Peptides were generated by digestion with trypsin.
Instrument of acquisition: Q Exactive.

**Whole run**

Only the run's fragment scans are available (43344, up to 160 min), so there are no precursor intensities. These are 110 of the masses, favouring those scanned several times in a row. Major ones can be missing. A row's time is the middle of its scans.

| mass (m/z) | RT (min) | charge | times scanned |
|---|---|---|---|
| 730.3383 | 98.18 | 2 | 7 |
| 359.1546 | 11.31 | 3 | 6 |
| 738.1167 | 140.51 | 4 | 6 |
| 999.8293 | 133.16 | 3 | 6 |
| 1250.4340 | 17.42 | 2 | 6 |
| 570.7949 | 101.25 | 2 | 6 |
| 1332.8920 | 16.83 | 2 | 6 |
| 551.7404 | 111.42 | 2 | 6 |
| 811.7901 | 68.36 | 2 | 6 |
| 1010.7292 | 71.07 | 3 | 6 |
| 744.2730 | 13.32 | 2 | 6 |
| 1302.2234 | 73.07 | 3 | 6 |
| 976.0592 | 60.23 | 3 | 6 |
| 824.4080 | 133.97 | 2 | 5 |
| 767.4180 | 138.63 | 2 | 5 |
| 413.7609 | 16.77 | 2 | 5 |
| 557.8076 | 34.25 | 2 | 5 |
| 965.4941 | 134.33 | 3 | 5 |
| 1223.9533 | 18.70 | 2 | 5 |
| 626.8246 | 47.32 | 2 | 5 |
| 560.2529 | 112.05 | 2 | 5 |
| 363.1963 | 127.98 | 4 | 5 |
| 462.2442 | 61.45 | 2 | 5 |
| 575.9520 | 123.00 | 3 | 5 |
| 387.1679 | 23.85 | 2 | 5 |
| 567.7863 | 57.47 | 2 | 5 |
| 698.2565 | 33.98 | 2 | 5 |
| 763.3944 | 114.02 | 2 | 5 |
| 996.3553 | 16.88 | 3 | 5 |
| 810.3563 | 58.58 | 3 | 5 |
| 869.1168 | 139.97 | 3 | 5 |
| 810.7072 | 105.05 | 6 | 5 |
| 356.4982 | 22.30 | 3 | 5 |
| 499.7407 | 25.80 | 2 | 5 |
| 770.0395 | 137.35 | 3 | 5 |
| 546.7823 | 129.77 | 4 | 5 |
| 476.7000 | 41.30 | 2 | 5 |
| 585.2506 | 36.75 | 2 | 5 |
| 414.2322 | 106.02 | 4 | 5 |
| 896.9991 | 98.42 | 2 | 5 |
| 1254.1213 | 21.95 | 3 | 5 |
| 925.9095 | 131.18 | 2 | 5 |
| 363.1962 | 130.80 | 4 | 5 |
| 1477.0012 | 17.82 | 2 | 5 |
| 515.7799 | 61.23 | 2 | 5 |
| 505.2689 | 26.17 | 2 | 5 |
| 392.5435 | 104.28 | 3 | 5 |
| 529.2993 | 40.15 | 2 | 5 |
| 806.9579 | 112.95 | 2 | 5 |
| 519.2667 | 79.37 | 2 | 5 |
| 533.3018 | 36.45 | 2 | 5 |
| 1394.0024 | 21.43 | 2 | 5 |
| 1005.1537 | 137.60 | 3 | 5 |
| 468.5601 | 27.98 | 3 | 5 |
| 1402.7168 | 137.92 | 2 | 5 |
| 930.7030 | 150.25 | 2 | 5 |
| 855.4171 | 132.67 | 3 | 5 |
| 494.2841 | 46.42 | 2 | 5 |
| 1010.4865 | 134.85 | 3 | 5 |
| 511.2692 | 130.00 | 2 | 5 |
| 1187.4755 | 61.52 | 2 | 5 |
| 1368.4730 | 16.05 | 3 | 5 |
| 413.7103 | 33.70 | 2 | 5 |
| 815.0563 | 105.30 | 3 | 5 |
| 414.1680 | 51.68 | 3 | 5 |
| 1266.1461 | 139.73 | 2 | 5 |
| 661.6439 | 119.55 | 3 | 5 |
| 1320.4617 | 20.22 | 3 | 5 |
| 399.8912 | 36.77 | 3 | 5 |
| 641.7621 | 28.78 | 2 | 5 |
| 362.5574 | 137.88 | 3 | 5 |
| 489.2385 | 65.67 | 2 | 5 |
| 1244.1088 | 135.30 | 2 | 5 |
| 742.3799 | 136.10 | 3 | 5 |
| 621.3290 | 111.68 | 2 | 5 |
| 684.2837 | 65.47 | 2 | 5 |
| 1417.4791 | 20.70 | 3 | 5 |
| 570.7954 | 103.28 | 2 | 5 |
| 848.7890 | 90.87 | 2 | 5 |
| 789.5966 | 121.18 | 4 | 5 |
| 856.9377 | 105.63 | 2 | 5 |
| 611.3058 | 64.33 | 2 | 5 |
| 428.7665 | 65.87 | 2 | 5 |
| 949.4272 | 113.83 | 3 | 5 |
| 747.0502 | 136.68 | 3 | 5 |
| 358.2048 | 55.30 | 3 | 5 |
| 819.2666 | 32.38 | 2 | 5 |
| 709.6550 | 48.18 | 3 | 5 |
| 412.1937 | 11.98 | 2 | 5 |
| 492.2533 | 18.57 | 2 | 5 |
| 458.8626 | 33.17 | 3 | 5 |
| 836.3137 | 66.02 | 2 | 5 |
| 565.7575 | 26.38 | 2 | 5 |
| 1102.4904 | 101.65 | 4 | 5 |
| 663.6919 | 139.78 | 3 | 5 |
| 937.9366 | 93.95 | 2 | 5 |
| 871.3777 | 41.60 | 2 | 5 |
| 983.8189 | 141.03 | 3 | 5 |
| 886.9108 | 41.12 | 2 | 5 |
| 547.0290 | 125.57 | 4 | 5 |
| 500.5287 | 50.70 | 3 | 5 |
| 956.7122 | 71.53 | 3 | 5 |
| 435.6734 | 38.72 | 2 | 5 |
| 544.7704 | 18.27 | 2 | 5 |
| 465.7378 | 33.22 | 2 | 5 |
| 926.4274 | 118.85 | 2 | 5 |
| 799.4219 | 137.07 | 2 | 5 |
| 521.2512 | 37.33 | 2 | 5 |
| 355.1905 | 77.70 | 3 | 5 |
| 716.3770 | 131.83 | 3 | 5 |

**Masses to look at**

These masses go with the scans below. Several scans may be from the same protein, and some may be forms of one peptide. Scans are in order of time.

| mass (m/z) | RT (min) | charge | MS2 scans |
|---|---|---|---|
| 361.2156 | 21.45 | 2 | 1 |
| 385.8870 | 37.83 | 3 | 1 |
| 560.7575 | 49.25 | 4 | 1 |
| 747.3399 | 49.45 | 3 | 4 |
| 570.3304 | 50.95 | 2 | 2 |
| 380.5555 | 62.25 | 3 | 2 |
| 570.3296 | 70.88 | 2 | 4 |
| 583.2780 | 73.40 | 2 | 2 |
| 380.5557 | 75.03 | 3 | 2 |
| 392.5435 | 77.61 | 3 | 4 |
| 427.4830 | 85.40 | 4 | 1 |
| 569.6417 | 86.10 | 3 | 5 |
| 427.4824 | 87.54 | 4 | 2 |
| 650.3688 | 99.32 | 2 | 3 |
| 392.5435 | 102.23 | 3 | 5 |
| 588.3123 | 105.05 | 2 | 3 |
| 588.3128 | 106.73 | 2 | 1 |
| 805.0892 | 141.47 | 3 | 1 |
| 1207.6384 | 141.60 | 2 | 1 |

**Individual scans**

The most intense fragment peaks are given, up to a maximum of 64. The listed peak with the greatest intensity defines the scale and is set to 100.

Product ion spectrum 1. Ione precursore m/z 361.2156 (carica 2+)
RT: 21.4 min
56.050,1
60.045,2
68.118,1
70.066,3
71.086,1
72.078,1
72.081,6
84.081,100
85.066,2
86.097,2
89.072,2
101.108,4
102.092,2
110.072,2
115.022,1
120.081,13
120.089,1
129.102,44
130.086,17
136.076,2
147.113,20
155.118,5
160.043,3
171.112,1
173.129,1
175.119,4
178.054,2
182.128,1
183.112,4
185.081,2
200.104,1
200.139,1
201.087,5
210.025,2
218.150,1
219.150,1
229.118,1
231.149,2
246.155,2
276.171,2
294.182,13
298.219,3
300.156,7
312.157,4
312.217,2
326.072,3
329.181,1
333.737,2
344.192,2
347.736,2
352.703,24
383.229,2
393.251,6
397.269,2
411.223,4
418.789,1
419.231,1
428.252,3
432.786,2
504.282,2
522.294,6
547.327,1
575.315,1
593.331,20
Rank 1: LGASVFK
Certainty: 0.30
Lower-ranked matches: n/a
Fragment matches:
56.050,1 ?
60.045,2 S immonium
68.118,1 ?
70.066,3 ?
71.086,1 ?
72.078,1 ?
72.081,6 V immonium
84.081,100 K-NH3 immonium
85.066,2 ?
86.097,2 L/I immonium
89.072,2 ?
101.108,4 K immonium
102.092,2 ?
110.072,2 ?
115.022,1 ?
120.081,13 F immonium
120.089,1 ?
129.102,44 y1-H2O
130.086,17 y1-NH3
136.076,2 ?
147.113,20 y1
155.118,5 ?
160.043,3 ?
171.112,1 b2
173.129,1 ?
175.119,4 ?
178.054,2 ?
182.128,1 ?
183.112,4 ?
185.081,2 ?
200.104,1 ?
200.139,1 ?
201.087,5 ?
210.025,2 ?
218.150,1 ?
219.150,1 ?
229.118,1 ?
231.149,2 ?
246.155,2 ?
276.171,2 y2-H2O
294.182,13 y2
298.219,3 ?
300.156,7 ?
312.157,4 ?
312.217,2 ?
326.072,3 ?
329.181,1 b4
333.737,2 ?
344.192,2 ?
347.736,2 ?
352.703,24 parent-NH3(2+)
383.229,2 ?
393.251,6 y3
397.269,2 ?
411.223,4 ?
418.789,1 ?
419.231,1 ?
428.252,3 b5
432.786,2 ?
504.282,2 ?
522.294,6 ?
547.327,1 a6
575.315,1 b6
593.331,20 ?

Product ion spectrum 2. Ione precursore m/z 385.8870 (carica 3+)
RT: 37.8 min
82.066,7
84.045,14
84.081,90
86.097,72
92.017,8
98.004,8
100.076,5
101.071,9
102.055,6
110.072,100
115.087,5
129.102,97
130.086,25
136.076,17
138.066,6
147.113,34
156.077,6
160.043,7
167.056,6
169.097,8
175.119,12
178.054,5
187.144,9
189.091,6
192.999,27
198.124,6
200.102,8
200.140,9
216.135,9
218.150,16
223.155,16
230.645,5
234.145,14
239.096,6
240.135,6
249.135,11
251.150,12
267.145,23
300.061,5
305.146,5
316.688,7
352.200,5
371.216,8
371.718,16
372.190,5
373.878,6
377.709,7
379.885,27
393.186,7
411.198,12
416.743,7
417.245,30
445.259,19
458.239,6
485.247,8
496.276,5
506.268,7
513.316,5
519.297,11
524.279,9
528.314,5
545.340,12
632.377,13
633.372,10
Rank 1: H(+15.99)IGSLSKAQAK
Certainty: 0.70
Lower-ranked matches: n/a
Fragment matches:
82.066,7 ?
84.045,14 Q-NH3 immonium
84.081,90 K-NH3 immonium
86.097,72 L/I immonium
92.017,8 ?
98.004,8 ?
100.076,5 ?
101.071,9 Q immonium
102.055,6 ?
110.072,100 H immonium
115.087,5 ?
129.102,97 y1-H2O
130.086,25 y1-NH3
136.076,17 ?
138.066,6 ?
147.113,34 y1
156.077,6 ?
160.043,7 ?
167.056,6 ?
169.097,8 ?
175.119,12 ?
178.054,5 ?
187.144,9 ?
189.091,6 ?
192.999,27 ?
198.124,6 SK-H2O internal
200.102,8 AQ internal
200.140,9 y2-H2O
216.135,9 SK internal
218.150,16 y2
223.155,16 ?
230.645,5 ?
234.145,14 ?
239.096,6 ?
240.135,6 ?
249.135,11 b2-H2O
251.150,12 ?
267.145,23 b2
300.061,5 ?
305.146,5 ?
316.688,7 y6(2+)
352.200,5 ?
371.216,8 ?
371.718,16 ?
372.190,5 ?
373.878,6 ?
377.709,7 ?
379.885,27 parent-H2O(3+)
393.186,7 b4-H2O
411.198,12 b4
416.743,7 y8(2+)
417.245,30 y4
445.259,19 y9(2+)
458.239,6 ?
485.247,8 ?
496.276,5 ?
506.268,7 b5-H2O
513.316,5 ?
519.297,11 ?
524.279,9 b5
528.314,5 y5-NH3
545.340,12 y5
632.377,13 y6
633.372,10 ?

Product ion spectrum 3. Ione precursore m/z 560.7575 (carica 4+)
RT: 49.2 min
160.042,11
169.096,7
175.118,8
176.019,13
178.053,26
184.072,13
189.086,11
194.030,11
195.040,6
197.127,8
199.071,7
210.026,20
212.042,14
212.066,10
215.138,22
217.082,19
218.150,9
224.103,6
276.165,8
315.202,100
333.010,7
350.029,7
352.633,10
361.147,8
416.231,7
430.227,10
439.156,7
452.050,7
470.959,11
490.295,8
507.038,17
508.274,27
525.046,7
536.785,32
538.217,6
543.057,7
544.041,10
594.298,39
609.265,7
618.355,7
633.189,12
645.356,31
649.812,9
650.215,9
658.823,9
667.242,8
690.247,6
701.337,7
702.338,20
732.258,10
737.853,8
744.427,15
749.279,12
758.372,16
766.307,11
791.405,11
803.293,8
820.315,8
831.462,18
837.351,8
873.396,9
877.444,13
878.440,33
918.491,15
Rank 1: NNGDHEVASEDGPSSVSKDPAK
Certainty: 0.99
Lower-ranked matches: n/a
Fragment matches:
160.042,11 ?
169.096,7 PA internal
175.118,8 ?
176.019,13 ?
178.053,26 ?
184.072,13 ?
189.086,11 SE-CO internal
194.030,11 ?
195.040,6 ?
197.127,8 ?
199.071,7 SE-H2O internal
210.026,20 ?
212.042,14 ?
212.066,10 b2-NH3
215.138,22 ?
217.082,19 SE internal
218.150,9 y2
224.103,6 ?
276.165,8 ?
315.202,100 y3
333.010,7 ?
350.029,7 ?
352.633,10 ?
361.147,8 ?
416.231,7 y8(2+)
430.227,10 y4
439.156,7 GDHE internal
452.050,7 ?
470.959,11 ?
490.295,8 ?
507.038,17 ?
508.274,27 y10(2+)
525.046,7 ?
536.785,32 y11(2+)
538.217,6 ?
543.057,7 ?
544.041,10 ?
594.298,39 y12(2+)
609.265,7 ?
618.355,7 ?
633.189,12 ?
645.356,31 y6
649.812,9 y13-H2O(2+)
650.215,9 b6-NH3
658.823,9 y13(2+)
667.242,8 b6
690.247,6 ?
701.337,7 ?
702.338,20 y14(2+)
732.258,10 ?
737.853,8 y15(2+)
744.427,15 y7
749.279,12 b7-NH3
758.372,16 ?
766.307,11 b7
791.405,11 ?
803.293,8 ?
820.315,8 b8-NH3
831.462,18 y8
837.351,8 b8
873.396,9 ?
877.444,13 ?
878.440,33 ?
918.491,15 y9

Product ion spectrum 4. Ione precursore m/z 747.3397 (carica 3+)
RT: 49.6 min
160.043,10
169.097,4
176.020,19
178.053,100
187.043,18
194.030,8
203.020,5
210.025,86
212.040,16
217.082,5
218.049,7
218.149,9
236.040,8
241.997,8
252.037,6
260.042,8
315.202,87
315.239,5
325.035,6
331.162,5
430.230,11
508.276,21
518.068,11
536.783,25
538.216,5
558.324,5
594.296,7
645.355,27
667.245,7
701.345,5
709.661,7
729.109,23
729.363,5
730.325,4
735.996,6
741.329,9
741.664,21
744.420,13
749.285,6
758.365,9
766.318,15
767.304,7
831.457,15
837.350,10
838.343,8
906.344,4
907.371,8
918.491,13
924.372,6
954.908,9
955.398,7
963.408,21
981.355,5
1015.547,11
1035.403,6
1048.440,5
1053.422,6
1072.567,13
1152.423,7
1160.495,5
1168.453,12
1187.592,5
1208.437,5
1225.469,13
The same neutral mass as scan 3, at another charge and at about the same time. Shared peaks include that scan's y4, y6, y7, y8, y9, y10(2+), y11(2+) and y12(2+).
Rank 1: NNGDHEVASEDGPSSVSKDPAK
Certainty: 0.99
Lower-ranked matches: n/a
Fragment matches:
160.043,10 ?
169.097,4 PA internal
176.020,19 ?
178.053,100 ?
187.043,18 ?
194.030,8 ?
203.020,5 ?
210.025,86 ?
212.040,16 ?
217.082,5 SE internal
218.049,7 ?
218.149,9 y2
236.040,8 ?
241.997,8 ?
252.037,6 ?
260.042,8 ?
315.202,87 y3
315.239,5 ?
325.035,6 ?
331.162,5 SKD internal
430.230,11 y4
508.276,21 y10(2+)
518.068,11 ?
536.783,25 y11(2+)
538.216,5 ?
558.324,5 y5
594.296,7 y12(2+)
645.355,27 y6
667.245,7 b6
701.345,5 ?
709.661,7 ?
729.109,23 ?
729.363,5 ?
730.325,4 ?
735.996,6 ?
741.329,9 parent-H2O(3+)
741.664,21 parent-NH3(3+)
744.420,13 y7
749.285,6 b7-NH3
758.365,9 ?
766.318,15 b7
767.304,7 ?
831.457,15 y8
837.350,10 b8
838.343,8 ?
906.344,4 ?
907.371,8 ?
918.491,13 y9
924.372,6 b9
954.908,9 b19-NH3(2+)
955.398,7 ?
963.408,21 b19(2+)
981.355,5 ?
1015.547,11 y10
1035.403,6 b10-H2O
1048.440,5 ?
1053.422,6 b10
1072.567,13 y11
1152.423,7 ?
1160.495,5 ?
1168.453,12 b11
1187.592,5 y12
1208.437,5 b12-NH3
1225.469,13 b12

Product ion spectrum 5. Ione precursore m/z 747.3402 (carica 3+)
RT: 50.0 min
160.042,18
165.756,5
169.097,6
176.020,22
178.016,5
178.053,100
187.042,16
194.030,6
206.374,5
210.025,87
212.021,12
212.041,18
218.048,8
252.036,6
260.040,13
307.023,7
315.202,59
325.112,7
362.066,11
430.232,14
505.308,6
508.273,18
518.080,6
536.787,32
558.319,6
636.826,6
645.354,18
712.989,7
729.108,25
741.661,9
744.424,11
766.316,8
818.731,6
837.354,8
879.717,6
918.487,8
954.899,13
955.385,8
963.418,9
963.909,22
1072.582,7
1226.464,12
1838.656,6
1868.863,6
Same precursor as scan 4 and at about the same time. Recurring here: scan 4's y4, y5, y6, y7, y9, y10(2+), y11 and y11(2+).
Rank 1: NNGDHEVASEDGPSSVSKDPAK
Certainty: 0.90
Lower-ranked matches: n/a
Fragment matches:
160.042,18 ?
165.756,5 ?
169.097,6 ?
176.020,22 ?
178.016,5 ?
178.053,100 ?
187.042,16 ?
194.030,6 ?
206.374,5 ?
210.025,87 ?
212.021,12 ?
212.041,18 ?
218.048,8 ?
252.036,6 ?
260.040,13 ?
307.023,7 ?
315.202,59 y3
325.112,7 ?
362.066,11 ?
430.232,14 y4
505.308,6 ?
508.273,18 y10(2+)
518.080,6 ?
536.787,32 y11(2+)
558.319,6 y5
636.826,6 ?
645.354,18 y6
712.989,7 ?
729.108,25 ?
741.661,9 parent-NH3(3+)
744.424,11 y7
766.316,8 b7
818.731,6 ?
837.354,8 b8
879.717,6 ?
918.487,8 y9
954.899,13 b19-NH3(2+)
955.385,8 ?
963.418,9 b19(2+)
963.909,22 ?
1072.582,7 y11
1226.464,12 ?
1838.656,6 ?
1868.863,6 ?

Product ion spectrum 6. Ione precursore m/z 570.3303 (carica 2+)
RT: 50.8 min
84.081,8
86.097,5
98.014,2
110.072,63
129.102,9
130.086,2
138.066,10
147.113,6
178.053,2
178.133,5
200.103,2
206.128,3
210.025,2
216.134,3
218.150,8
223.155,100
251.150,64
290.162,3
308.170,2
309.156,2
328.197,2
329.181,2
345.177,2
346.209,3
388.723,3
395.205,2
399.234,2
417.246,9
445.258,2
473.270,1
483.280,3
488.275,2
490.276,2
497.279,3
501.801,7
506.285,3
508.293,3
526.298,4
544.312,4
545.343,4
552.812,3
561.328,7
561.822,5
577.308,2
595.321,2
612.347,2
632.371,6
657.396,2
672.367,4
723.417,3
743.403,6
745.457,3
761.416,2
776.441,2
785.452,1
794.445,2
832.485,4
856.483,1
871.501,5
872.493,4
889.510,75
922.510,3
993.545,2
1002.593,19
Rank 1: HIGSLSKAQAK
Certainty: 0.99
Lower-ranked matches: n/a
Fragment matches:
84.081,8 K-NH3 immonium
86.097,5 L/I immonium
98.014,2 ?
110.072,63 H immonium
129.102,9 y1-H2O
130.086,2 y1-NH3
138.066,10 ?
147.113,6 y1
178.053,2 ?
178.133,5 ?
200.103,2 AQ internal
206.128,3 ?
210.025,2 ?
216.134,3 SK internal
218.150,8 y2
223.155,100 a2
251.150,64 b2
290.162,3 b3-H2O
308.170,2 b3
309.156,2 ?
328.197,2 y3-H2O
329.181,2 y3-NH3
345.177,2 GSLS internal
346.209,3 y3
388.723,3 b8-H2O(2+)
395.205,2 b4
399.234,2 y4-H2O
417.246,9 y4
445.258,2 y9(2+)
473.270,1 ?
483.280,3 ?
488.275,2 b10-H2O(2+)
490.276,2 b5-H2O
497.279,3 b10(2+)
501.801,7 y10(2+)
506.285,3 ?
508.293,3 b5
526.298,4 ?
544.312,4 ?
545.343,4 y5
552.812,3 ?
561.328,7 parent-H2O(2+)
561.822,5 parent-NH3(2+)
577.308,2 b6-H2O
595.321,2 b6
612.347,2 ?
632.371,6 y6
657.396,2 ?
672.367,4 ?
723.417,3 b7
743.403,6 ?
745.457,3 y7
761.416,2 ?
776.441,2 b8-H2O
785.452,1 ?
794.445,2 b8
832.485,4 y8
856.483,1 ?
871.501,5 y9-H2O
872.493,4 y9-NH3
889.510,75 y9
922.510,3 b9
993.545,2 b10
1002.593,19 y10

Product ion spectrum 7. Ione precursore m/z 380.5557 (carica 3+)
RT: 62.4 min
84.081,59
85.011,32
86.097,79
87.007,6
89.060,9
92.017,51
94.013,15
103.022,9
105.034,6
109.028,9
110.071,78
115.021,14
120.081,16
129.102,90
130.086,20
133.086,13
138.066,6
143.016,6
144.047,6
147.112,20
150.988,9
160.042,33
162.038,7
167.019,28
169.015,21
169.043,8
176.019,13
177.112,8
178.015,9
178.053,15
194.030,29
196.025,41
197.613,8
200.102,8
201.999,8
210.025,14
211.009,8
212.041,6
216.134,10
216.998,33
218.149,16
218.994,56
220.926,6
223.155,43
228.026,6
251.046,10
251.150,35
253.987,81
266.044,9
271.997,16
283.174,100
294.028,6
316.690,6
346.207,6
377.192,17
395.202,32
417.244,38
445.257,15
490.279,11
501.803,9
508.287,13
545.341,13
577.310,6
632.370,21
Same neutral mass as scan 6, at another charge, but 12 min later. The peaks in common include scan 6's y1, y2, y3, y4, y5, y6, y9(2+) and y10(2+).
Rank 1: HIGSLSKAQAK
Certainty: 0.99
Lower-ranked matches: n/a
Fragment matches:
84.081,59 K-NH3 immonium
85.011,32 ?
86.097,79 L/I immonium
87.007,6 ?
89.060,9 ?
92.017,51 ?
94.013,15 ?
103.022,9 ?
105.034,6 ?
109.028,9 ?
110.071,78 H immonium
115.021,14 ?
120.081,16 ?
129.102,90 y1-H2O
130.086,20 y1-NH3
133.086,13 ?
138.066,6 ?
143.016,6 ?
144.047,6 ?
147.112,20 y1
150.988,9 ?
160.042,33 ?
162.038,7 ?
167.019,28 ?
169.015,21 ?
169.043,8 ?
176.019,13 ?
177.112,8 ?
178.015,9 ?
178.053,15 ?
194.030,29 ?
196.025,41 ?
197.613,8 ?
200.102,8 ?
201.999,8 ?
210.025,14 ?
211.009,8 ?
212.041,6 ?
216.134,10 ?
216.998,33 ?
218.149,16 y2
218.994,56 ?
220.926,6 ?
223.155,43 a2
228.026,6 ?
251.046,10 ?
251.150,35 b2
253.987,81 ?
266.044,9 ?
271.997,16 ?
283.174,100 ?
294.028,6 ?
316.690,6 y6(2+)
346.207,6 y3
377.192,17 b4-H2O
395.202,32 b4
417.244,38 y4
445.257,15 y9(2+)
490.279,11 b5-H2O
501.803,9 y10(2+)
508.287,13 b5
545.341,13 y5
577.310,6 b6-H2O
632.370,21 y6

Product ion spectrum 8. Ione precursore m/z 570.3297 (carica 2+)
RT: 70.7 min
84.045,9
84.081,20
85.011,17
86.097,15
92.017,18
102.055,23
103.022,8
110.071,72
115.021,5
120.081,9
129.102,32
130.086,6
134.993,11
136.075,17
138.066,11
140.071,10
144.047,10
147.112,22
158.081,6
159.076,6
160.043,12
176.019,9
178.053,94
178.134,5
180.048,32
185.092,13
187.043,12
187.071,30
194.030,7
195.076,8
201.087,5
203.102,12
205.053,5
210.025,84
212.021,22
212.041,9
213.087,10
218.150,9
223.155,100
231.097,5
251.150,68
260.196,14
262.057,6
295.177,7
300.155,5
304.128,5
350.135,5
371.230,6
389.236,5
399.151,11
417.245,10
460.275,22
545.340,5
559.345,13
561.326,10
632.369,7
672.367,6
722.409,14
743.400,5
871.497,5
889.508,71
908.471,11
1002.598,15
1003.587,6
The same neutral mass as scan 7, in a different charge state, but 8 min later. Shared peaks include scan 7's b2, y1, y2, y4, y5 and y6.
Rank 1: HIGSLSKAQAK
Certainty: 0.99
Lower-ranked matches: n/a
Fragment matches:
84.045,9 Q-NH3 immonium
84.081,20 K-NH3 immonium
85.011,17 ?
86.097,15 L/I immonium
92.017,18 ?
102.055,23 ?
103.022,8 ?
110.071,72 H immonium
115.021,5 ?
120.081,9 ?
129.102,32 y1-H2O
130.086,6 y1-NH3
134.993,11 ?
136.075,17 ?
138.066,11 ?
140.071,10 ?
144.047,10 ?
147.112,22 y1
158.081,6 ?
159.076,6 ?
160.043,12 ?
176.019,9 ?
178.053,94 ?
178.134,5 ?
180.048,32 ?
185.092,13 ?
187.043,12 ?
187.071,30 ?
194.030,7 ?
195.076,8 ?
201.087,5 ?
203.102,12 ?
205.053,5 ?
210.025,84 ?
212.021,22 ?
212.041,9 ?
213.087,10 ?
218.150,9 y2
223.155,100 a2
231.097,5 ?
251.150,68 b2
260.196,14 ?
262.057,6 ?
295.177,7 ?
300.155,5 ?
304.128,5 ?
350.135,5 ?
371.230,6 IGSL internal
389.236,5 ?
399.151,11 ?
417.245,10 y4
460.275,22 ?
545.340,5 y5
559.345,13 ?
561.326,10 parent-H2O(2+)
632.369,7 y6
672.367,6 ?
722.409,14 ?
743.400,5 ?
871.497,5 y9-H2O
889.508,71 y9
908.471,11 ?
1002.598,15 y10
1003.587,6 ?
Likely interfering peptide: ETGEYVAELK, charge 2, m/z 569.78; its peaks: b2 231.097, y2 260.196, y3 389.236, y4 460.275, y5 559.345, y6 722.409, y8 908.471

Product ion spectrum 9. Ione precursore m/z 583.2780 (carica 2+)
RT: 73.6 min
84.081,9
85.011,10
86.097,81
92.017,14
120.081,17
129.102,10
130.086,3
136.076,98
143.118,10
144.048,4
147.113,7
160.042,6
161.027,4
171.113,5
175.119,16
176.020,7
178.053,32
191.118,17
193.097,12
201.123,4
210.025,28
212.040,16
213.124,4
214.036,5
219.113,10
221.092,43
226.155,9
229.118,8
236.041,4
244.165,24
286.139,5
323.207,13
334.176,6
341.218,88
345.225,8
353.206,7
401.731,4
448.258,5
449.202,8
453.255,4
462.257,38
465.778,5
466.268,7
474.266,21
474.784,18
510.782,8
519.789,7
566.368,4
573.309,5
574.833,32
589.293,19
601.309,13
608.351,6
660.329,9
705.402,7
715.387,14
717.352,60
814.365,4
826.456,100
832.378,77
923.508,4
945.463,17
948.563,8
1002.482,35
Rank 1: YGLDGADEAVR
Certainty: 0.99
Lower-ranked matches: n/a
Fragment matches:
84.081,9 ?
85.011,10 ?
86.097,81 L/I immonium
92.017,14 ?
120.081,17 ?
129.102,10 ?
130.086,3 ?
136.076,98 Y immonium
143.118,10 GL-CO internal
144.048,4 ?
147.113,7 ?
160.042,6 ?
161.027,4 ?
171.113,5 GL internal
175.119,16 y1
176.020,7 ?
178.053,32 ?
191.118,17 ?
193.097,12 a2
201.123,4 LD-CO internal
210.025,28 ?
212.040,16 ?
213.124,4 ?
214.036,5 ?
219.113,10 ?
221.092,43 b2
226.155,9 ?
229.118,8 LD internal
236.041,4 ?
244.165,24 ?
286.139,5 GLD internal
323.207,13 ?
334.176,6 b3
341.218,88 ?
345.225,8 y3
353.206,7 ?
401.731,4 ?
448.258,5 ?
449.202,8 b4
453.255,4 ?
462.257,38 ?
465.778,5 ?
466.268,7 ?
474.266,21 y4
474.784,18 ?
510.782,8 ?
519.789,7 ?
566.368,4 ?
573.309,5 ?
574.833,32 ?
589.293,19 y5
601.309,13 ?
608.351,6 ?
660.329,9 y6
705.402,7 ?
715.387,14 ?
717.352,60 y7
814.365,4 y8-H2O
826.456,100 ?
832.378,77 y8
923.508,4 ?
945.463,17 y9
948.563,8 ?
1002.482,35 y10
Likely interfering peptide: FAPREPKPPK, charge 2, m/z 583.84; its peaks: y1 147.113, b2 219.113, y2 244.165, y3 341.218, y5 566.368, b5 601.309, b7 826.456, b8 923.508, y8 948.563

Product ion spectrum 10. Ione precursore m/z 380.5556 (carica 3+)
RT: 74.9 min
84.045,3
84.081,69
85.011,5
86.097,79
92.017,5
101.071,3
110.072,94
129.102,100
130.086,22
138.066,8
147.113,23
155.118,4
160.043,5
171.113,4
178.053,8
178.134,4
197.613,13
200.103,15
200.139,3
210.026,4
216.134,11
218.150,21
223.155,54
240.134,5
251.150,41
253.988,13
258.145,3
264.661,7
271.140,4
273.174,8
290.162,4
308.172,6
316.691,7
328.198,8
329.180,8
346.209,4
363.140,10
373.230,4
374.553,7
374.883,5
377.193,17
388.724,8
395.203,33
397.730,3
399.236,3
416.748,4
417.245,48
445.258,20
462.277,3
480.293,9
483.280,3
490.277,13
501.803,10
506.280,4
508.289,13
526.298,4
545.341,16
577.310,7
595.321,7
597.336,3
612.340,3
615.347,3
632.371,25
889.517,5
Same neutral mass as scan 8, in a different charge state, but 4 min later. Recurring here: scan 8's b2, y1, y2, y4, y5, y6 and y9.
Rank 1: HIGSLSKAQAK
Certainty: 0.99
Lower-ranked matches: n/a
Fragment matches:
84.045,3 Q-NH3 immonium
84.081,69 K-NH3 immonium
85.011,5 ?
86.097,79 L/I immonium
92.017,5 ?
101.071,3 Q immonium
110.072,94 H immonium
129.102,100 y1-H2O
130.086,22 y1-NH3
138.066,8 ?
147.113,23 y1
155.118,4 ?
160.043,5 ?
171.113,4 IG internal
178.053,8 ?
178.134,4 ?
197.613,13 ?
200.103,15 AQ internal
200.139,3 y2-H2O
210.026,4 ?
216.134,11 SK internal
218.150,21 y2
223.155,54 a2
240.134,5 IGS-H2O internal
251.150,41 b2
253.988,13 ?
258.145,3 IGS internal
264.661,7 y5-NH3(2+)
271.140,4 AQA internal
273.174,8 y5(2+)
290.162,4 b3-H2O
308.172,6 b3
316.691,7 y6(2+)
328.198,8 y3-H2O
329.180,8 y3-NH3
346.209,4 y3
363.140,10 ?
373.230,4 y7(2+)
374.553,7 parent-H2O(3+)
374.883,5 parent-NH3(3+)
377.193,17 b4-H2O
388.724,8 b8-H2O(2+)
395.203,33 b4
397.730,3 b8(2+)
399.236,3 y4-H2O
416.748,4 y8(2+)
417.245,48 y4
445.258,20 y9(2+)
462.277,3 ?
480.293,9 a5
483.280,3 ?
490.277,13 b5-H2O
501.803,10 y10(2+)
506.280,4 ?
508.289,13 b5
526.298,4 ?
545.341,16 y5
577.310,7 b6-H2O
595.321,7 b6
597.336,3 ?
612.340,3 ?
615.347,3 y6-NH3
632.371,25 y6
889.517,5 y9

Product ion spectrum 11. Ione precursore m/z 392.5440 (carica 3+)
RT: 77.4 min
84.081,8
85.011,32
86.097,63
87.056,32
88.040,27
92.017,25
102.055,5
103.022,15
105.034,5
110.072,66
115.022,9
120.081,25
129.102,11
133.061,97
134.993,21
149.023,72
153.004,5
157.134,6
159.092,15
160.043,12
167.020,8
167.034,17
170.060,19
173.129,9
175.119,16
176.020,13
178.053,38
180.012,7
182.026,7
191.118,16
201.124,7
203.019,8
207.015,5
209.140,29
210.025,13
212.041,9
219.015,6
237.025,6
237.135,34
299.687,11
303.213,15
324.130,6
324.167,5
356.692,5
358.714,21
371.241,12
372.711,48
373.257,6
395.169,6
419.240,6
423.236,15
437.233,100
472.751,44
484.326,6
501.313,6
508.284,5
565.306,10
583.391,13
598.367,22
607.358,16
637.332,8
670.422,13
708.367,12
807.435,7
Rank 1: HVSLLGHEAVN
Certainty: 0.50
Lower-ranked matches: HVSLIGHEAVN 0.50
Leucine and isoleucine cannot be told apart here.
Fragment matches, assuming the first:
84.081,8 ?
85.011,32 ?
86.097,63 L/I immonium
87.056,32 N immonium
88.040,27 ?
92.017,25 ?
102.055,5 E immonium
103.022,15 ?
105.034,5 ?
110.072,66 H immonium
115.022,9 ?
120.081,25 ?
129.102,11 ?
133.061,97 y1
134.993,21 ?
149.023,72 ?
153.004,5 ?
157.134,6 ?
159.092,15 ?
160.043,12 ?
167.020,8 ?
167.034,17 ?
170.060,19 ?
173.129,9 SL-CO internal
175.119,16 ?
176.020,13 ?
178.053,38 ?
180.012,7 ?
182.026,7 ?
191.118,16 ?
201.124,7 SL internal
203.019,8 ?
207.015,5 ?
209.140,29 a2
210.025,13 ?
212.041,9 ?
219.015,6 ?
237.025,6 ?
237.135,34 b2
299.687,11 ?
303.213,15 ?
324.130,6 GHE internal
324.167,5 b3
356.692,5 ?
358.714,21 ?
371.241,12 ?
372.711,48 b7(2+)
373.257,6 ?
395.169,6 GHEA internal
419.240,6 b4-H2O
423.236,15 ?
437.233,100 b8(2+)
472.751,44 b9(2+)
484.326,6 ?
501.313,6 ?
508.284,5 ?
565.306,10 ?
583.391,13 ?
598.367,22 ?
607.358,16 b6
637.332,8 ?
670.422,13 ?
708.367,12 ?
807.435,7 ?

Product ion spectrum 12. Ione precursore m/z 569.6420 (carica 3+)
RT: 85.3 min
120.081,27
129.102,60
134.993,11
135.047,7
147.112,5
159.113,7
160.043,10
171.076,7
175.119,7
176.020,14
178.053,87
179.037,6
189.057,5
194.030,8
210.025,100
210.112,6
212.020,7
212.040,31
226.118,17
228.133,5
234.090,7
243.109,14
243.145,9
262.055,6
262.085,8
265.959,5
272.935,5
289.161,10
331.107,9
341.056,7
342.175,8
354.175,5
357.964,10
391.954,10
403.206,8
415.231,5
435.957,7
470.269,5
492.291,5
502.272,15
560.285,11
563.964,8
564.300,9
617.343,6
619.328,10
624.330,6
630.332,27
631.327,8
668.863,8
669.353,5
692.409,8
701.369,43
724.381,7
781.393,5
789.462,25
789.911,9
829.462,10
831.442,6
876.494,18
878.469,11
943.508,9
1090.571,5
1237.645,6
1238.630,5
Rank 1: KNQVFFNKAQVNNR
Certainty: 0.99
Lower-ranked matches: n/a
Fragment matches:
120.081,27 F immonium
129.102,60 ?
134.993,11 ?
135.047,7 ?
147.112,5 ?
159.113,7 ?
160.043,10 ?
171.076,7 ?
175.119,7 y1
176.020,14 ?
178.053,87 ?
179.037,6 ?
189.057,5 ?
194.030,8 ?
210.025,100 ?
210.112,6 ?
212.020,7 ?
212.040,31 ?
226.118,17 b2-NH3
228.133,5 ?
234.090,7 ?
243.109,14 ?
243.145,9 b2
262.055,6 ?
262.085,8 ?
265.959,5 ?
272.935,5 ?
289.161,10 y2
331.107,9 ?
341.056,7 ?
342.175,8 NQV internal
354.175,5 b3-NH3
357.964,10 ?
391.954,10 ?
403.206,8 y3
415.231,5 y7(2+)
435.957,7 ?
470.269,5 b4
492.291,5 ?
502.272,15 y4
560.285,11 ?
563.964,8 parent-NH3(3+)
564.300,9 parent-NH3(3+) isotope
617.343,6 b5
619.328,10 y10(2+)
624.330,6 ?
630.332,27 y5
631.327,8 ?
668.863,8 y11(2+)
669.353,5 ?
692.409,8 ?
701.369,43 y6
724.381,7 y12-NH3(2+)
781.393,5 y13-NH3(2+)
789.462,25 ?
789.911,9 y13(2+)
829.462,10 y7
831.442,6 ?
876.494,18 ?
878.469,11 ?
943.508,9 y8
1090.571,5 y9
1237.645,6 y10
1238.630,5 ?

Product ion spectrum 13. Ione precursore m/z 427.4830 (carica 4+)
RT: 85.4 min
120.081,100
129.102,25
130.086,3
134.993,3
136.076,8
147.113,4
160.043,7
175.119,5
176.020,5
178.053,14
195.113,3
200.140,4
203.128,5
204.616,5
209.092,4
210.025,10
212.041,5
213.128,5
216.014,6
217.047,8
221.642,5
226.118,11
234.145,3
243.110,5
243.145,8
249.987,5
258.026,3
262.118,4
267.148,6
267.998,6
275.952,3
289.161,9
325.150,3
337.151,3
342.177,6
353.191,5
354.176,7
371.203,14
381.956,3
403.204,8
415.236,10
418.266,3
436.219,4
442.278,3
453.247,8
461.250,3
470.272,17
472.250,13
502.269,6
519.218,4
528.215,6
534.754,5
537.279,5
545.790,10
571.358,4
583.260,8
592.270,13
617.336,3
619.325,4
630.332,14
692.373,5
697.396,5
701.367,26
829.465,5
The same neutral mass as scan 12, at another charge and at about the same time. Shared peaks include scan 12's y2, y3, y4, y5, y6, y7, y7(2+) and y10(2+).
Rank 1: KNQVFFNKAQVNNR
Certainty: 0.99
Lower-ranked matches: n/a
Fragment matches:
120.081,100 F immonium
129.102,25 ?
130.086,3 ?
134.993,3 ?
136.076,8 ?
147.113,4 ?
160.043,7 ?
175.119,5 y1
176.020,5 ?
178.053,14 ?
195.113,3 ?
200.140,4 KA internal
203.128,5 ?
204.616,5 ?
209.092,4 ?
210.025,10 ?
212.041,5 ?
213.128,5 ?
216.014,6 ?
217.047,8 ?
221.642,5 ?
226.118,11 b2-NH3
234.145,3 ?
243.110,5 NQ internal
243.145,8 b2
249.987,5 ?
258.026,3 ?
262.118,4 FN internal
267.148,6 ?
267.998,6 ?
275.952,3 ?
289.161,9 y2
325.150,3 ?
337.151,3 ?
342.177,6 NQV internal
353.191,5 b3-H2O
354.176,7 b3-NH3
371.203,14 b3
381.956,3 ?
403.204,8 y3
415.236,10 y7(2+)
418.266,3 ?
436.219,4 ?
442.278,3 a4
453.247,8 b4-NH3
461.250,3 FNKA internal
470.272,17 b4
472.250,13 ?
502.269,6 y4
519.218,4 ?
528.215,6 ?
534.754,5 ?
537.279,5 y9-NH3(2+)
545.790,10 y9(2+)
571.358,4 ?
583.260,8 ?
592.270,13 ?
617.336,3 b5
619.325,4 y10(2+)
630.332,14 y5
692.373,5 ?
697.396,5 ?
701.367,26 y6
829.465,5 y7

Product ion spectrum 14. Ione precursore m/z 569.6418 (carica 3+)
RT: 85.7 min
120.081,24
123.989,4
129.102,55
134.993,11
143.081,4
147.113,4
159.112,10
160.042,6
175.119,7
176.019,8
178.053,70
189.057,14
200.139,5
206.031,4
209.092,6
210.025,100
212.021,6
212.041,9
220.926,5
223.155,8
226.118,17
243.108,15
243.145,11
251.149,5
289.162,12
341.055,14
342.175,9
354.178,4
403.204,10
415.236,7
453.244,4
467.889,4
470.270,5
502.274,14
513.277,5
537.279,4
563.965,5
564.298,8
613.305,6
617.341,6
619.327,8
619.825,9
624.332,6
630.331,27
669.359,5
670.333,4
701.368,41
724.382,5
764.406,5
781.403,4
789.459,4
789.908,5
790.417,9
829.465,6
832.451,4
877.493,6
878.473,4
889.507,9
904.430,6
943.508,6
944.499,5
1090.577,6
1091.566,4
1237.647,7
Same precursor as scan 12 and at about the same time. Recurring here: that scan's y6, y7, y7(2+), y8, y9, y10, y10(2+) and y13(2+).
Rank 1: KNQVFFNKAQVNNR
Certainty: 0.99
Lower-ranked matches: n/a
Fragment matches:
120.081,24 F immonium
123.989,4 ?
129.102,55 ?
134.993,11 ?
143.081,4 ?
147.113,4 ?
159.112,10 ?
160.042,6 ?
175.119,7 y1
176.019,8 ?
178.053,70 ?
189.057,14 ?
200.139,5 ?
206.031,4 ?
209.092,6 ?
210.025,100 ?
212.021,6 ?
212.041,9 ?
220.926,5 ?
223.155,8 ?
226.118,17 b2-NH3
243.108,15 ?
243.145,11 b2
251.149,5 ?
289.162,12 y2
341.055,14 ?
342.175,9 NQV internal
354.178,4 b3-NH3
403.204,10 y3
415.236,7 y7(2+)
453.244,4 b4-NH3
467.889,4 ?
470.270,5 b4
502.274,14 y4
513.277,5 ?
537.279,4 y9-NH3(2+)
563.965,5 parent-NH3(3+)
564.298,8 parent-NH3(3+) isotope
613.305,6 y5-NH3
617.341,6 b5
619.327,8 y10(2+)
619.825,9 y10(2+) isotope
624.332,6 ?
630.331,27 y5
669.359,5 ?
670.333,4 ?
701.368,41 y6
724.382,5 y12-NH3(2+)
764.406,5 b6
781.403,4 y13-NH3(2+)
789.459,4 ?
789.908,5 y13(2+)
790.417,9 ?
829.465,6 y7
832.451,4 ?
877.493,6 ?
878.473,4 ?
889.507,9 ?
904.430,6 ?
943.508,6 y8
944.499,5 ?
1090.577,6 y9
1091.566,4 ?
1237.647,7 y10

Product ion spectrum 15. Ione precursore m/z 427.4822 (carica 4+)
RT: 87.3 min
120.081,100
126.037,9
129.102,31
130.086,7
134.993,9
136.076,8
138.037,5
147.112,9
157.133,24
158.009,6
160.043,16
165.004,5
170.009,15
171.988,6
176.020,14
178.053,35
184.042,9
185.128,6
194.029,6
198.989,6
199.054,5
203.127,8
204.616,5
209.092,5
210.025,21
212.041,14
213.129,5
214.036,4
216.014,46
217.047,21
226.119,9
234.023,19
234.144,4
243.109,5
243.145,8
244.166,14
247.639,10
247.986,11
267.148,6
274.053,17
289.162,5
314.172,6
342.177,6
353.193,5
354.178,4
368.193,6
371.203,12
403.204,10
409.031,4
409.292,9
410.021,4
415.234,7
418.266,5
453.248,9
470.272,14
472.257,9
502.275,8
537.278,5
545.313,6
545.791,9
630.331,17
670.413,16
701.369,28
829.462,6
Same precursor as scan 13, but 2 min later. Shared peaks include that scan's y2, y3, y4, y5, y6, y7, y7(2+) and y9(2+).
Rank 1: KNQVFFNKAQVNNR
Certainty: 0.99
Lower-ranked matches: n/a
Fragment matches:
120.081,100 F immonium
126.037,9 ?
129.102,31 ?
130.086,7 ?
134.993,9 ?
136.076,8 ?
138.037,5 ?
147.112,9 ?
157.133,24 ?
158.009,6 ?
160.043,16 ?
165.004,5 ?
170.009,15 ?
171.988,6 ?
176.020,14 ?
178.053,35 ?
184.042,9 ?
185.128,6 ?
194.029,6 ?
198.989,6 ?
199.054,5 ?
203.127,8 ?
204.616,5 ?
209.092,5 ?
210.025,21 ?
212.041,14 ?
213.129,5 ?
214.036,4 ?
216.014,46 ?
217.047,21 ?
226.119,9 b2-NH3
234.023,19 ?
234.144,4 ?
243.109,5 ?
243.145,8 b2
244.166,14 ?
247.639,10 ?
247.986,11 ?
267.148,6 ?
274.053,17 ?
289.162,5 y2
314.172,6 ?
342.177,6 NQV internal
353.193,5 b3-H2O
354.178,4 b3-NH3
368.193,6 ?
371.203,12 b3
403.204,10 y3
409.031,4 ?
409.292,9 ?
410.021,4 ?
415.234,7 y7(2+)
418.266,5 ?
453.248,9 b4-NH3
470.272,14 b4
472.257,9 y8(2+)
502.275,8 y4
537.278,5 y9-NH3(2+)
545.313,6 ?
545.791,9 y9(2+)
630.331,17 y5
670.413,16 ?
701.369,28 y6
829.462,6 y7

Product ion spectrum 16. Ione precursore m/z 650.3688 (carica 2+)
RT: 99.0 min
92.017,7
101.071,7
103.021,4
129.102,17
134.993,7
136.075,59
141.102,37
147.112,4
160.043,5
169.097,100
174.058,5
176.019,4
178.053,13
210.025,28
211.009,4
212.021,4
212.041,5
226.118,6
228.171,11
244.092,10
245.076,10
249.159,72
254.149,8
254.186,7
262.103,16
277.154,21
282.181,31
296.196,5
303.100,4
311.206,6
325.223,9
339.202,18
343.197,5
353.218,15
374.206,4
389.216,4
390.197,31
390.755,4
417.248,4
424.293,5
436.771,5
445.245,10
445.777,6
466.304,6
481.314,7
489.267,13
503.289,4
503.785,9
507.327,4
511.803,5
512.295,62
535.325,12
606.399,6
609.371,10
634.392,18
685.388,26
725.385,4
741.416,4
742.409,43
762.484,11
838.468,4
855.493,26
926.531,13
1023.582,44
Rank 1: YLPAIGPVVKQD
Certainty: 0.99
Lower-ranked matches: n/a
Fragment matches:
92.017,7 ?
101.071,7 Q immonium
103.021,4 ?
129.102,17 ?
134.993,7 ?
136.075,59 Y immonium
141.102,37 PA-CO internal
147.112,4 ?
160.043,5 ?
169.097,100 PA internal
174.058,5 ?
176.019,4 ?
178.053,13 ?
210.025,28 ?
211.009,4 ?
212.021,4 ?
212.041,5 ?
226.118,6 ?
228.171,11 VK internal
244.092,10 y2-H2O
245.076,10 y2-NH3
249.159,72 a2
254.149,8 GPV internal
254.186,7 ?
262.103,16 y2
277.154,21 b2
282.181,31 LPA internal
296.196,5 PVV internal
303.100,4 ?
311.206,6 ?
325.223,9 ?
339.202,18 PAIG internal
343.197,5 y6(2+)
353.218,15 GPVV internal
374.206,4 b3
389.216,4 ?
390.197,31 y3
390.755,4 ?
417.248,4 a4
424.293,5 PVVK internal
436.771,5 ?
445.245,10 b4
445.777,6 ?
466.304,6 ?
481.314,7 ?
489.267,13 y4
503.289,4 y10-H2O(2+)
503.785,9 y10-NH3(2+)
507.327,4 ?
511.803,5 ?
512.295,62 y10(2+)
535.325,12 PAIGPV internal
606.399,6 ?
609.371,10 ?
634.392,18 ?
685.388,26 y6
725.385,4 y7-NH3
741.416,4 ?
742.409,43 y7
762.484,11 ?
838.468,4 y8-NH3
855.493,26 y8
926.531,13 y9
1023.582,44 y10

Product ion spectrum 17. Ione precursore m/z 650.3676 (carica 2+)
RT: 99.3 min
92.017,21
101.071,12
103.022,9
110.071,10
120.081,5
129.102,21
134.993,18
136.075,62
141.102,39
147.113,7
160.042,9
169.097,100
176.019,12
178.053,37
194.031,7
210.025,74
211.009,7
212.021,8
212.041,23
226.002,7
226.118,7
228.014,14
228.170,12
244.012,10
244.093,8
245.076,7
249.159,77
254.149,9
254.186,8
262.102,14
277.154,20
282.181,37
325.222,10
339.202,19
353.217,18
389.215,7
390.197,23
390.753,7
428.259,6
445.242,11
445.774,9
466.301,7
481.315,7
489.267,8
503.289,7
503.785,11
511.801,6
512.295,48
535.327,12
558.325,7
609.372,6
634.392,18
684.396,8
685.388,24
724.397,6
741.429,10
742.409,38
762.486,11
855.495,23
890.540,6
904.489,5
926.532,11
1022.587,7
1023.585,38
The same precursor as scan 16 and at about the same time. Shared peaks include scan 16's y3, y4, y6, y7, y8, y9, y10 and y10(2+).
Rank 1: YLPAIGPVVKQD
Certainty: 0.99
Lower-ranked matches: n/a
Fragment matches:
92.017,21 ?
101.071,12 Q immonium
103.022,9 ?
110.071,10 ?
120.081,5 ?
129.102,21 ?
134.993,18 ?
136.075,62 Y immonium
141.102,39 ?
147.113,7 ?
160.042,9 ?
169.097,100 ?
176.019,12 ?
178.053,37 ?
194.031,7 ?
210.025,74 ?
211.009,7 ?
212.021,8 ?
212.041,23 ?
226.002,7 ?
226.118,7 ?
228.014,14 ?
228.170,12 ?
244.012,10 ?
244.093,8 y2-H2O
245.076,7 y2-NH3
249.159,77 a2
254.149,9 GPV internal
254.186,8 ?
262.102,14 y2
277.154,20 b2
282.181,37 LPA internal
325.222,10 ?
339.202,19 PAIG internal
353.217,18 GPVV internal
389.215,7 ?
390.197,23 y3
390.753,7 ?
428.259,6 ?
445.242,11 b4
445.774,9 ?
466.301,7 ?
481.315,7 ?
489.267,8 y4
503.289,7 y10-H2O(2+)
503.785,11 y10-NH3(2+)
511.801,6 ?
512.295,48 y10(2+)
535.327,12 PAIGPV internal
558.325,7 b5
609.372,6 ?
634.392,18 ?
684.396,8 ?
685.388,24 y6
724.397,6 y7-H2O
741.429,10 ?
742.409,38 y7
762.486,11 ?
855.495,23 y8
890.540,6 ?
904.489,5 ?
926.532,11 y9
1022.587,7 ?
1023.585,38 y10

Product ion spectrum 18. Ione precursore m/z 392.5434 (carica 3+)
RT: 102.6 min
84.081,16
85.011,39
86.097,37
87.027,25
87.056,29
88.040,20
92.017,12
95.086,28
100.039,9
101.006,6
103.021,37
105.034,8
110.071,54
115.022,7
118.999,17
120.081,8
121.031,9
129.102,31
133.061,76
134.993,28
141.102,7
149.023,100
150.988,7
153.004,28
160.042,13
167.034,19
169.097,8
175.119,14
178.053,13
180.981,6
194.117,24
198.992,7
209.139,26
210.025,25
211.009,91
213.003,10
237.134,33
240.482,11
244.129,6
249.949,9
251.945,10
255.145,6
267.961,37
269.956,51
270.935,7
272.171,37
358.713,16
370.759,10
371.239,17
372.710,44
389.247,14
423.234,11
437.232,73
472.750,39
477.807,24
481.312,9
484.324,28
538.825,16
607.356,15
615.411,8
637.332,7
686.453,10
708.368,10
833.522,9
Rank 1: HVSLLGHEAVN
Certainty: 0.50
Lower-ranked matches: HVSLIGHEAVN 0.50
Leucine and isoleucine cannot be told apart here.
Fragment matches, assuming the first:
84.081,16 ?
85.011,39 ?
86.097,37 L/I immonium
87.027,25 ?
87.056,29 N immonium
88.040,20 ?
92.017,12 ?
95.086,28 ?
100.039,9 ?
101.006,6 ?
103.021,37 ?
105.034,8 ?
110.071,54 H immonium
115.022,7 ?
118.999,17 ?
120.081,8 ?
121.031,9 ?
129.102,31 ?
133.061,76 y1
134.993,28 ?
141.102,7 ?
149.023,100 ?
150.988,7 ?
153.004,28 ?
160.042,13 ?
167.034,19 ?
169.097,8 ?
175.119,14 ?
178.053,13 ?
180.981,6 ?
194.117,24 ?
198.992,7 ?
209.139,26 a2
210.025,25 ?
211.009,91 ?
213.003,10 ?
237.134,33 b2
240.482,11 ?
244.129,6 ?
249.949,9 ?
251.945,10 ?
255.145,6 ?
267.961,37 ?
269.956,51 ?
270.935,7 ?
272.171,37 ?
358.713,16 ?
370.759,10 ?
371.239,17 ?
372.710,44 b7(2+)
389.247,14 ?
423.234,11 ?
437.232,73 b8(2+)
472.750,39 b9(2+)
477.807,24 ?
481.312,9 ?
484.324,28 ?
538.825,16 ?
607.356,15 b6
615.411,8 ?
637.332,7 ?
686.453,10 ?
708.368,10 ?
833.522,9 ?

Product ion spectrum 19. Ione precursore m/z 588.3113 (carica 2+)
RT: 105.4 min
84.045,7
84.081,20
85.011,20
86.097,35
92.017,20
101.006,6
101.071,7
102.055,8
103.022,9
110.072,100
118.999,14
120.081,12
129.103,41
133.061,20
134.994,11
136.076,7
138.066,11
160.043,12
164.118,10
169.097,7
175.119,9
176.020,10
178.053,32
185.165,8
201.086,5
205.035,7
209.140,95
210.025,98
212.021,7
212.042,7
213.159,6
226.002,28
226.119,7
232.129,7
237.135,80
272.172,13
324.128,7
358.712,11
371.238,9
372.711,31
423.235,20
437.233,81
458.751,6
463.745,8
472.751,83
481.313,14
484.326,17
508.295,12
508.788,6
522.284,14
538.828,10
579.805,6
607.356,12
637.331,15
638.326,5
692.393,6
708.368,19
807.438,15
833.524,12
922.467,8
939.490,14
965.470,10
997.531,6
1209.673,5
Rank 1: HVSLLGHEAVN
Certainty: 0.50
Lower-ranked matches: HVSLIGHEAVN 0.50
Leucine and isoleucine cannot be told apart here.
Fragment matches, assuming the first:
84.045,7 E-H2O immonium
84.081,20 ?
85.011,20 ?
86.097,35 L/I immonium
92.017,20 ?
101.006,6 ?
101.071,7 ?
102.055,8 E immonium
103.022,9 ?
110.072,100 H immonium
118.999,14 ?
120.081,12 ?
129.103,41 ?
133.061,20 y1
134.994,11 ?
136.076,7 ?
138.066,11 ?
160.043,12 ?
164.118,10 ?
169.097,7 ?
175.119,9 ?
176.020,10 ?
178.053,32 ?
185.165,8 ?
201.086,5 EA internal
205.035,7 ?
209.140,95 a2
210.025,98 ?
212.021,7 ?
212.042,7 ?
213.159,6 ?
226.002,28 ?
226.119,7 ?
232.129,7 y2
237.135,80 b2
272.172,13 ?
324.128,7 GHE internal
358.712,11 ?
371.238,9 ?
372.711,31 b7(2+)
423.235,20 ?
437.233,81 b8(2+)
458.751,6 ?
463.745,8 b9-H2O(2+)
472.751,83 b9(2+)
481.313,14 ?
484.326,17 ?
508.295,12 ?
508.788,6 ?
522.284,14 b10(2+)
538.828,10 ?
579.805,6 parent-NH3(2+)
607.356,12 b6
637.331,15 ?
638.326,5 ?
692.393,6 ?
708.368,19 ?
807.438,15 ?
833.524,12 ?
922.467,8 y9-NH3
939.490,14 y9
965.470,10 ?
997.531,6 ?
1209.673,5 ?

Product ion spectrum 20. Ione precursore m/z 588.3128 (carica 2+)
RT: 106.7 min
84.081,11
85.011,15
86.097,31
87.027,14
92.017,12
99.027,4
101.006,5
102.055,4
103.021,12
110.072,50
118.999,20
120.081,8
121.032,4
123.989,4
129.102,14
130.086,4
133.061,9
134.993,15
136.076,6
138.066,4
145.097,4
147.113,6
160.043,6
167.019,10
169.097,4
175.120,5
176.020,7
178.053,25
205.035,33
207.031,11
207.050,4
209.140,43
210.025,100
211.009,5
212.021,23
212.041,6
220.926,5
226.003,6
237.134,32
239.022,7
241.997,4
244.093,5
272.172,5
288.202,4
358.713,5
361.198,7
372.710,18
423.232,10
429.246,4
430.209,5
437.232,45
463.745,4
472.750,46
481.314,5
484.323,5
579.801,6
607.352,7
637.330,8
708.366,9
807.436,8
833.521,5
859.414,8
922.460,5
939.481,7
Rank 1: HVSLLGHEAVN
Certainty: 0.50
Lower-ranked matches: HVSLIGHEAVN 0.50
Leucine and isoleucine cannot be told apart here.
Fragment matches, assuming the first:
84.081,11 ?
85.011,15 ?
86.097,31 L/I immonium
87.027,14 ?
92.017,12 ?
99.027,4 ?
101.006,5 ?
102.055,4 E immonium
103.021,12 ?
110.072,50 H immonium
118.999,20 ?
120.081,8 ?
121.032,4 ?
123.989,4 ?
129.102,14 ?
130.086,4 ?
133.061,9 y1
134.993,15 ?
136.076,6 ?
138.066,4 ?
145.097,4 ?
147.113,6 ?
160.043,6 ?
167.019,10 ?
169.097,4 ?
175.120,5 ?
176.020,7 ?
178.053,25 ?
205.035,33 ?
207.031,11 ?
207.050,4 ?
209.140,43 a2
210.025,100 ?
211.009,5 ?
212.021,23 ?
212.041,6 ?
220.926,5 ?
226.003,6 ?
237.134,32 b2
239.022,7 ?
241.997,4 ?
244.093,5 ?
272.172,5 ?
288.202,4 ?
358.713,5 ?
361.198,7 ?
372.710,18 b7(2+)
423.232,10 ?
429.246,4 ?
430.209,5 ?
437.232,45 b8(2+)
463.745,4 b9-H2O(2+)
472.750,46 b9(2+)
481.314,5 ?
484.323,5 ?
579.801,6 parent-NH3(2+)
607.352,7 b6
637.330,8 ?
708.366,9 ?
807.436,8 ?
833.521,5 ?
859.414,8 ?
922.460,5 y9-NH3
939.481,7 y9

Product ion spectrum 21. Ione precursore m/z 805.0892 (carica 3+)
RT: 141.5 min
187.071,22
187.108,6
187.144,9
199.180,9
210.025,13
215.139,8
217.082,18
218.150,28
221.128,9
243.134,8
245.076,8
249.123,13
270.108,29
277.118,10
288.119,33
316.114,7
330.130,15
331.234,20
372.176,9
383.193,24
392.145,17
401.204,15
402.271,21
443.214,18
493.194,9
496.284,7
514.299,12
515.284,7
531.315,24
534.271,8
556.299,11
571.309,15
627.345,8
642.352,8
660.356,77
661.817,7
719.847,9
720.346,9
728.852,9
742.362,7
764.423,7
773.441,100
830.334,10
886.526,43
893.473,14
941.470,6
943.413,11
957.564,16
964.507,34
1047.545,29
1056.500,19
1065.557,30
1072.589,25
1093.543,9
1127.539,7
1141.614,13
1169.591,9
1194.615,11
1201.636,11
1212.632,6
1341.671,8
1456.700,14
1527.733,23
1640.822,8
Rank 1: DATILIHEATFEDALIEEALAK
Certainty: 0.99
Lower-ranked matches: n/a
Fragment matches:
187.071,22 b2
187.108,6 ?
187.144,9 TI-CO internal
199.180,9 ?
210.025,13 ?
215.139,8 TI internal
217.082,18 ED-CO internal
218.150,28 y2
221.128,9 TF-CO internal
243.134,8 IE internal
245.076,8 ED internal
249.123,13 TF internal
270.108,29 b3-H2O
277.118,10 FE internal
288.119,33 b3
316.114,7 EDA internal
330.130,15 EEA internal
331.234,20 y3
372.176,9 IEE internal
383.193,24 b4-H2O
392.145,17 FED internal
401.204,15 b4
402.271,21 y4
443.214,18 IEEA internal
493.194,9 TFED internal
496.284,7 ?
514.299,12 ?
515.284,7 ?
531.315,24 y5
534.271,8 ?
556.299,11 ?
571.309,15 ?
627.345,8 ?
642.352,8 y6-H2O
660.356,77 y6
661.817,7 ?
719.847,9 b13-H2O(2+)
720.346,9 b13-H2O(2+) isotope
728.852,9 b13(2+)
742.362,7 ?
764.423,7 b7
773.441,100 y7
830.334,10 ?
886.526,43 y8
893.473,14 b8
941.470,6 ?
943.413,11 ?
957.564,16 y9
964.507,34 b9
1047.545,29 b10-H2O
1056.500,19 ?
1065.557,30 b10
1072.589,25 y10
1093.543,9 ?
1127.539,7 ?
1141.614,13 ?
1169.591,9 ?
1194.615,11 b11-H2O
1201.636,11 y11
1212.632,6 b11
1341.671,8 b12
1456.700,14 b13
1527.733,23 b14
1640.822,8 b15

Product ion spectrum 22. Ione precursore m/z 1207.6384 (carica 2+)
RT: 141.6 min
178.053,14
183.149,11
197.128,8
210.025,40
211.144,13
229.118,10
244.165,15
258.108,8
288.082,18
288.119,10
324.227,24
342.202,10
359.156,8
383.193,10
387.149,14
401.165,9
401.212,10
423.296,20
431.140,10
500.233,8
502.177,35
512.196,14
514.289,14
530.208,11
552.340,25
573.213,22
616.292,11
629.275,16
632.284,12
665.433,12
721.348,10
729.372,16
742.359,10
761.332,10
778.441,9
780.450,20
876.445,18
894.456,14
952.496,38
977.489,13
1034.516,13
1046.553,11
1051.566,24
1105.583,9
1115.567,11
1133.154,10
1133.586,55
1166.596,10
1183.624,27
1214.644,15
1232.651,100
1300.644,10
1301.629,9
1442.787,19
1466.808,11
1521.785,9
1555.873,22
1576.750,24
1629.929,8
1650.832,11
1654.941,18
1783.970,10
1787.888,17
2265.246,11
Rank 1: DATILIHEATFEDALIEEALAK picked at isotope +1
Certainty: 0.45
Lower-ranked matches: n/a
Fragment matches:
178.053,14 ?
183.149,11 ?
197.128,8 ?
210.025,40 ?
211.144,13 ?
229.118,10 ?
244.165,15 ?
258.108,8 ?
288.082,18 ?
288.119,10 b3
324.227,24 ?
342.202,10 ?
359.156,8 ?
383.193,10 b4-H2O
387.149,14 ?
401.165,9 ?
401.212,10 ?
423.296,20 ?
431.140,10 ?
500.233,8 ?
502.177,35 ?
512.196,14 ?
514.289,14 b5
530.208,11 ?
552.340,25 ?
573.213,22 ?
616.292,11 ?
629.275,16 ?
632.284,12 ?
665.433,12 ?
721.348,10 ?
729.372,16 ?
742.359,10 ?
761.332,10 ?
778.441,9 ?
780.450,20 ?
876.445,18 ?
894.456,14 ?
952.496,38 ?
977.489,13 ?
1034.516,13 ?
1046.553,11 ?
1051.566,24 ?
1105.583,9 y20-NH3(2+)
1115.567,11 ?
1133.154,10 ?
1133.586,55 ?
1166.596,10 ?
1183.624,27 y11-H2O
1214.644,15 ?
1232.651,100 ?
1300.644,10 ?
1301.629,9 ?
1442.787,19 ?
1466.808,11 ?
1521.785,9 ?
1555.873,22 ?
1576.750,24 ?
1629.929,8 ?
1650.832,11 ?
1654.941,18 ?
1783.970,10 ?
1787.888,17 ?
2265.246,11 ?

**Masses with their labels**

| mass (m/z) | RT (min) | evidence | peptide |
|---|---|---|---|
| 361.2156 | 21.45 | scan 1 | LGASVFK (only a guess) |
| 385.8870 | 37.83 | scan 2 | H(+15.99)IGSLSKAQAK (uncertain) |
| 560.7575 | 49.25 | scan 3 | NNGDHEVASEDGPSSVSKDPAK |
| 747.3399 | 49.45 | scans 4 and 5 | NNGDHEVASEDGPSSVSKDPAK |
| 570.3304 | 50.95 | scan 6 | HIGSLSKAQAK |
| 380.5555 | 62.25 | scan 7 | HIGSLSKAQAK |
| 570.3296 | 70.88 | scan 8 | HIGSLSKAQAK |
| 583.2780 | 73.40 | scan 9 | YGLDGADEAVR |
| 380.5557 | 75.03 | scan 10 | HIGSLSKAQAK |
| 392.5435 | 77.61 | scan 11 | HVSLLGHEAVN (I or L uncertain) |
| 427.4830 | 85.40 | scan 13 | KNQVFFNKAQVNNR |
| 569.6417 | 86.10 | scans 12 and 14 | KNQVFFNKAQVNNR |
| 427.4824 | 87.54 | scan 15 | KNQVFFNKAQVNNR |
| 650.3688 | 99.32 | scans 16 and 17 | YLPAIGPVVKQD |
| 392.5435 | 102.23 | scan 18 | HVSLLGHEAVN (I or L uncertain) |
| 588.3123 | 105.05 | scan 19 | HVSLLGHEAVN (I or L uncertain) |
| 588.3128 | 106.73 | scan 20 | HVSLLGHEAVN (I or L uncertain) |
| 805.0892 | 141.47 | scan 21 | DATILIHEATFEDALIEEALAK |
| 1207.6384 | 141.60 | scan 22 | DATILIHEATFEDALIEEALAK picked at isotope +1 (only a guess) |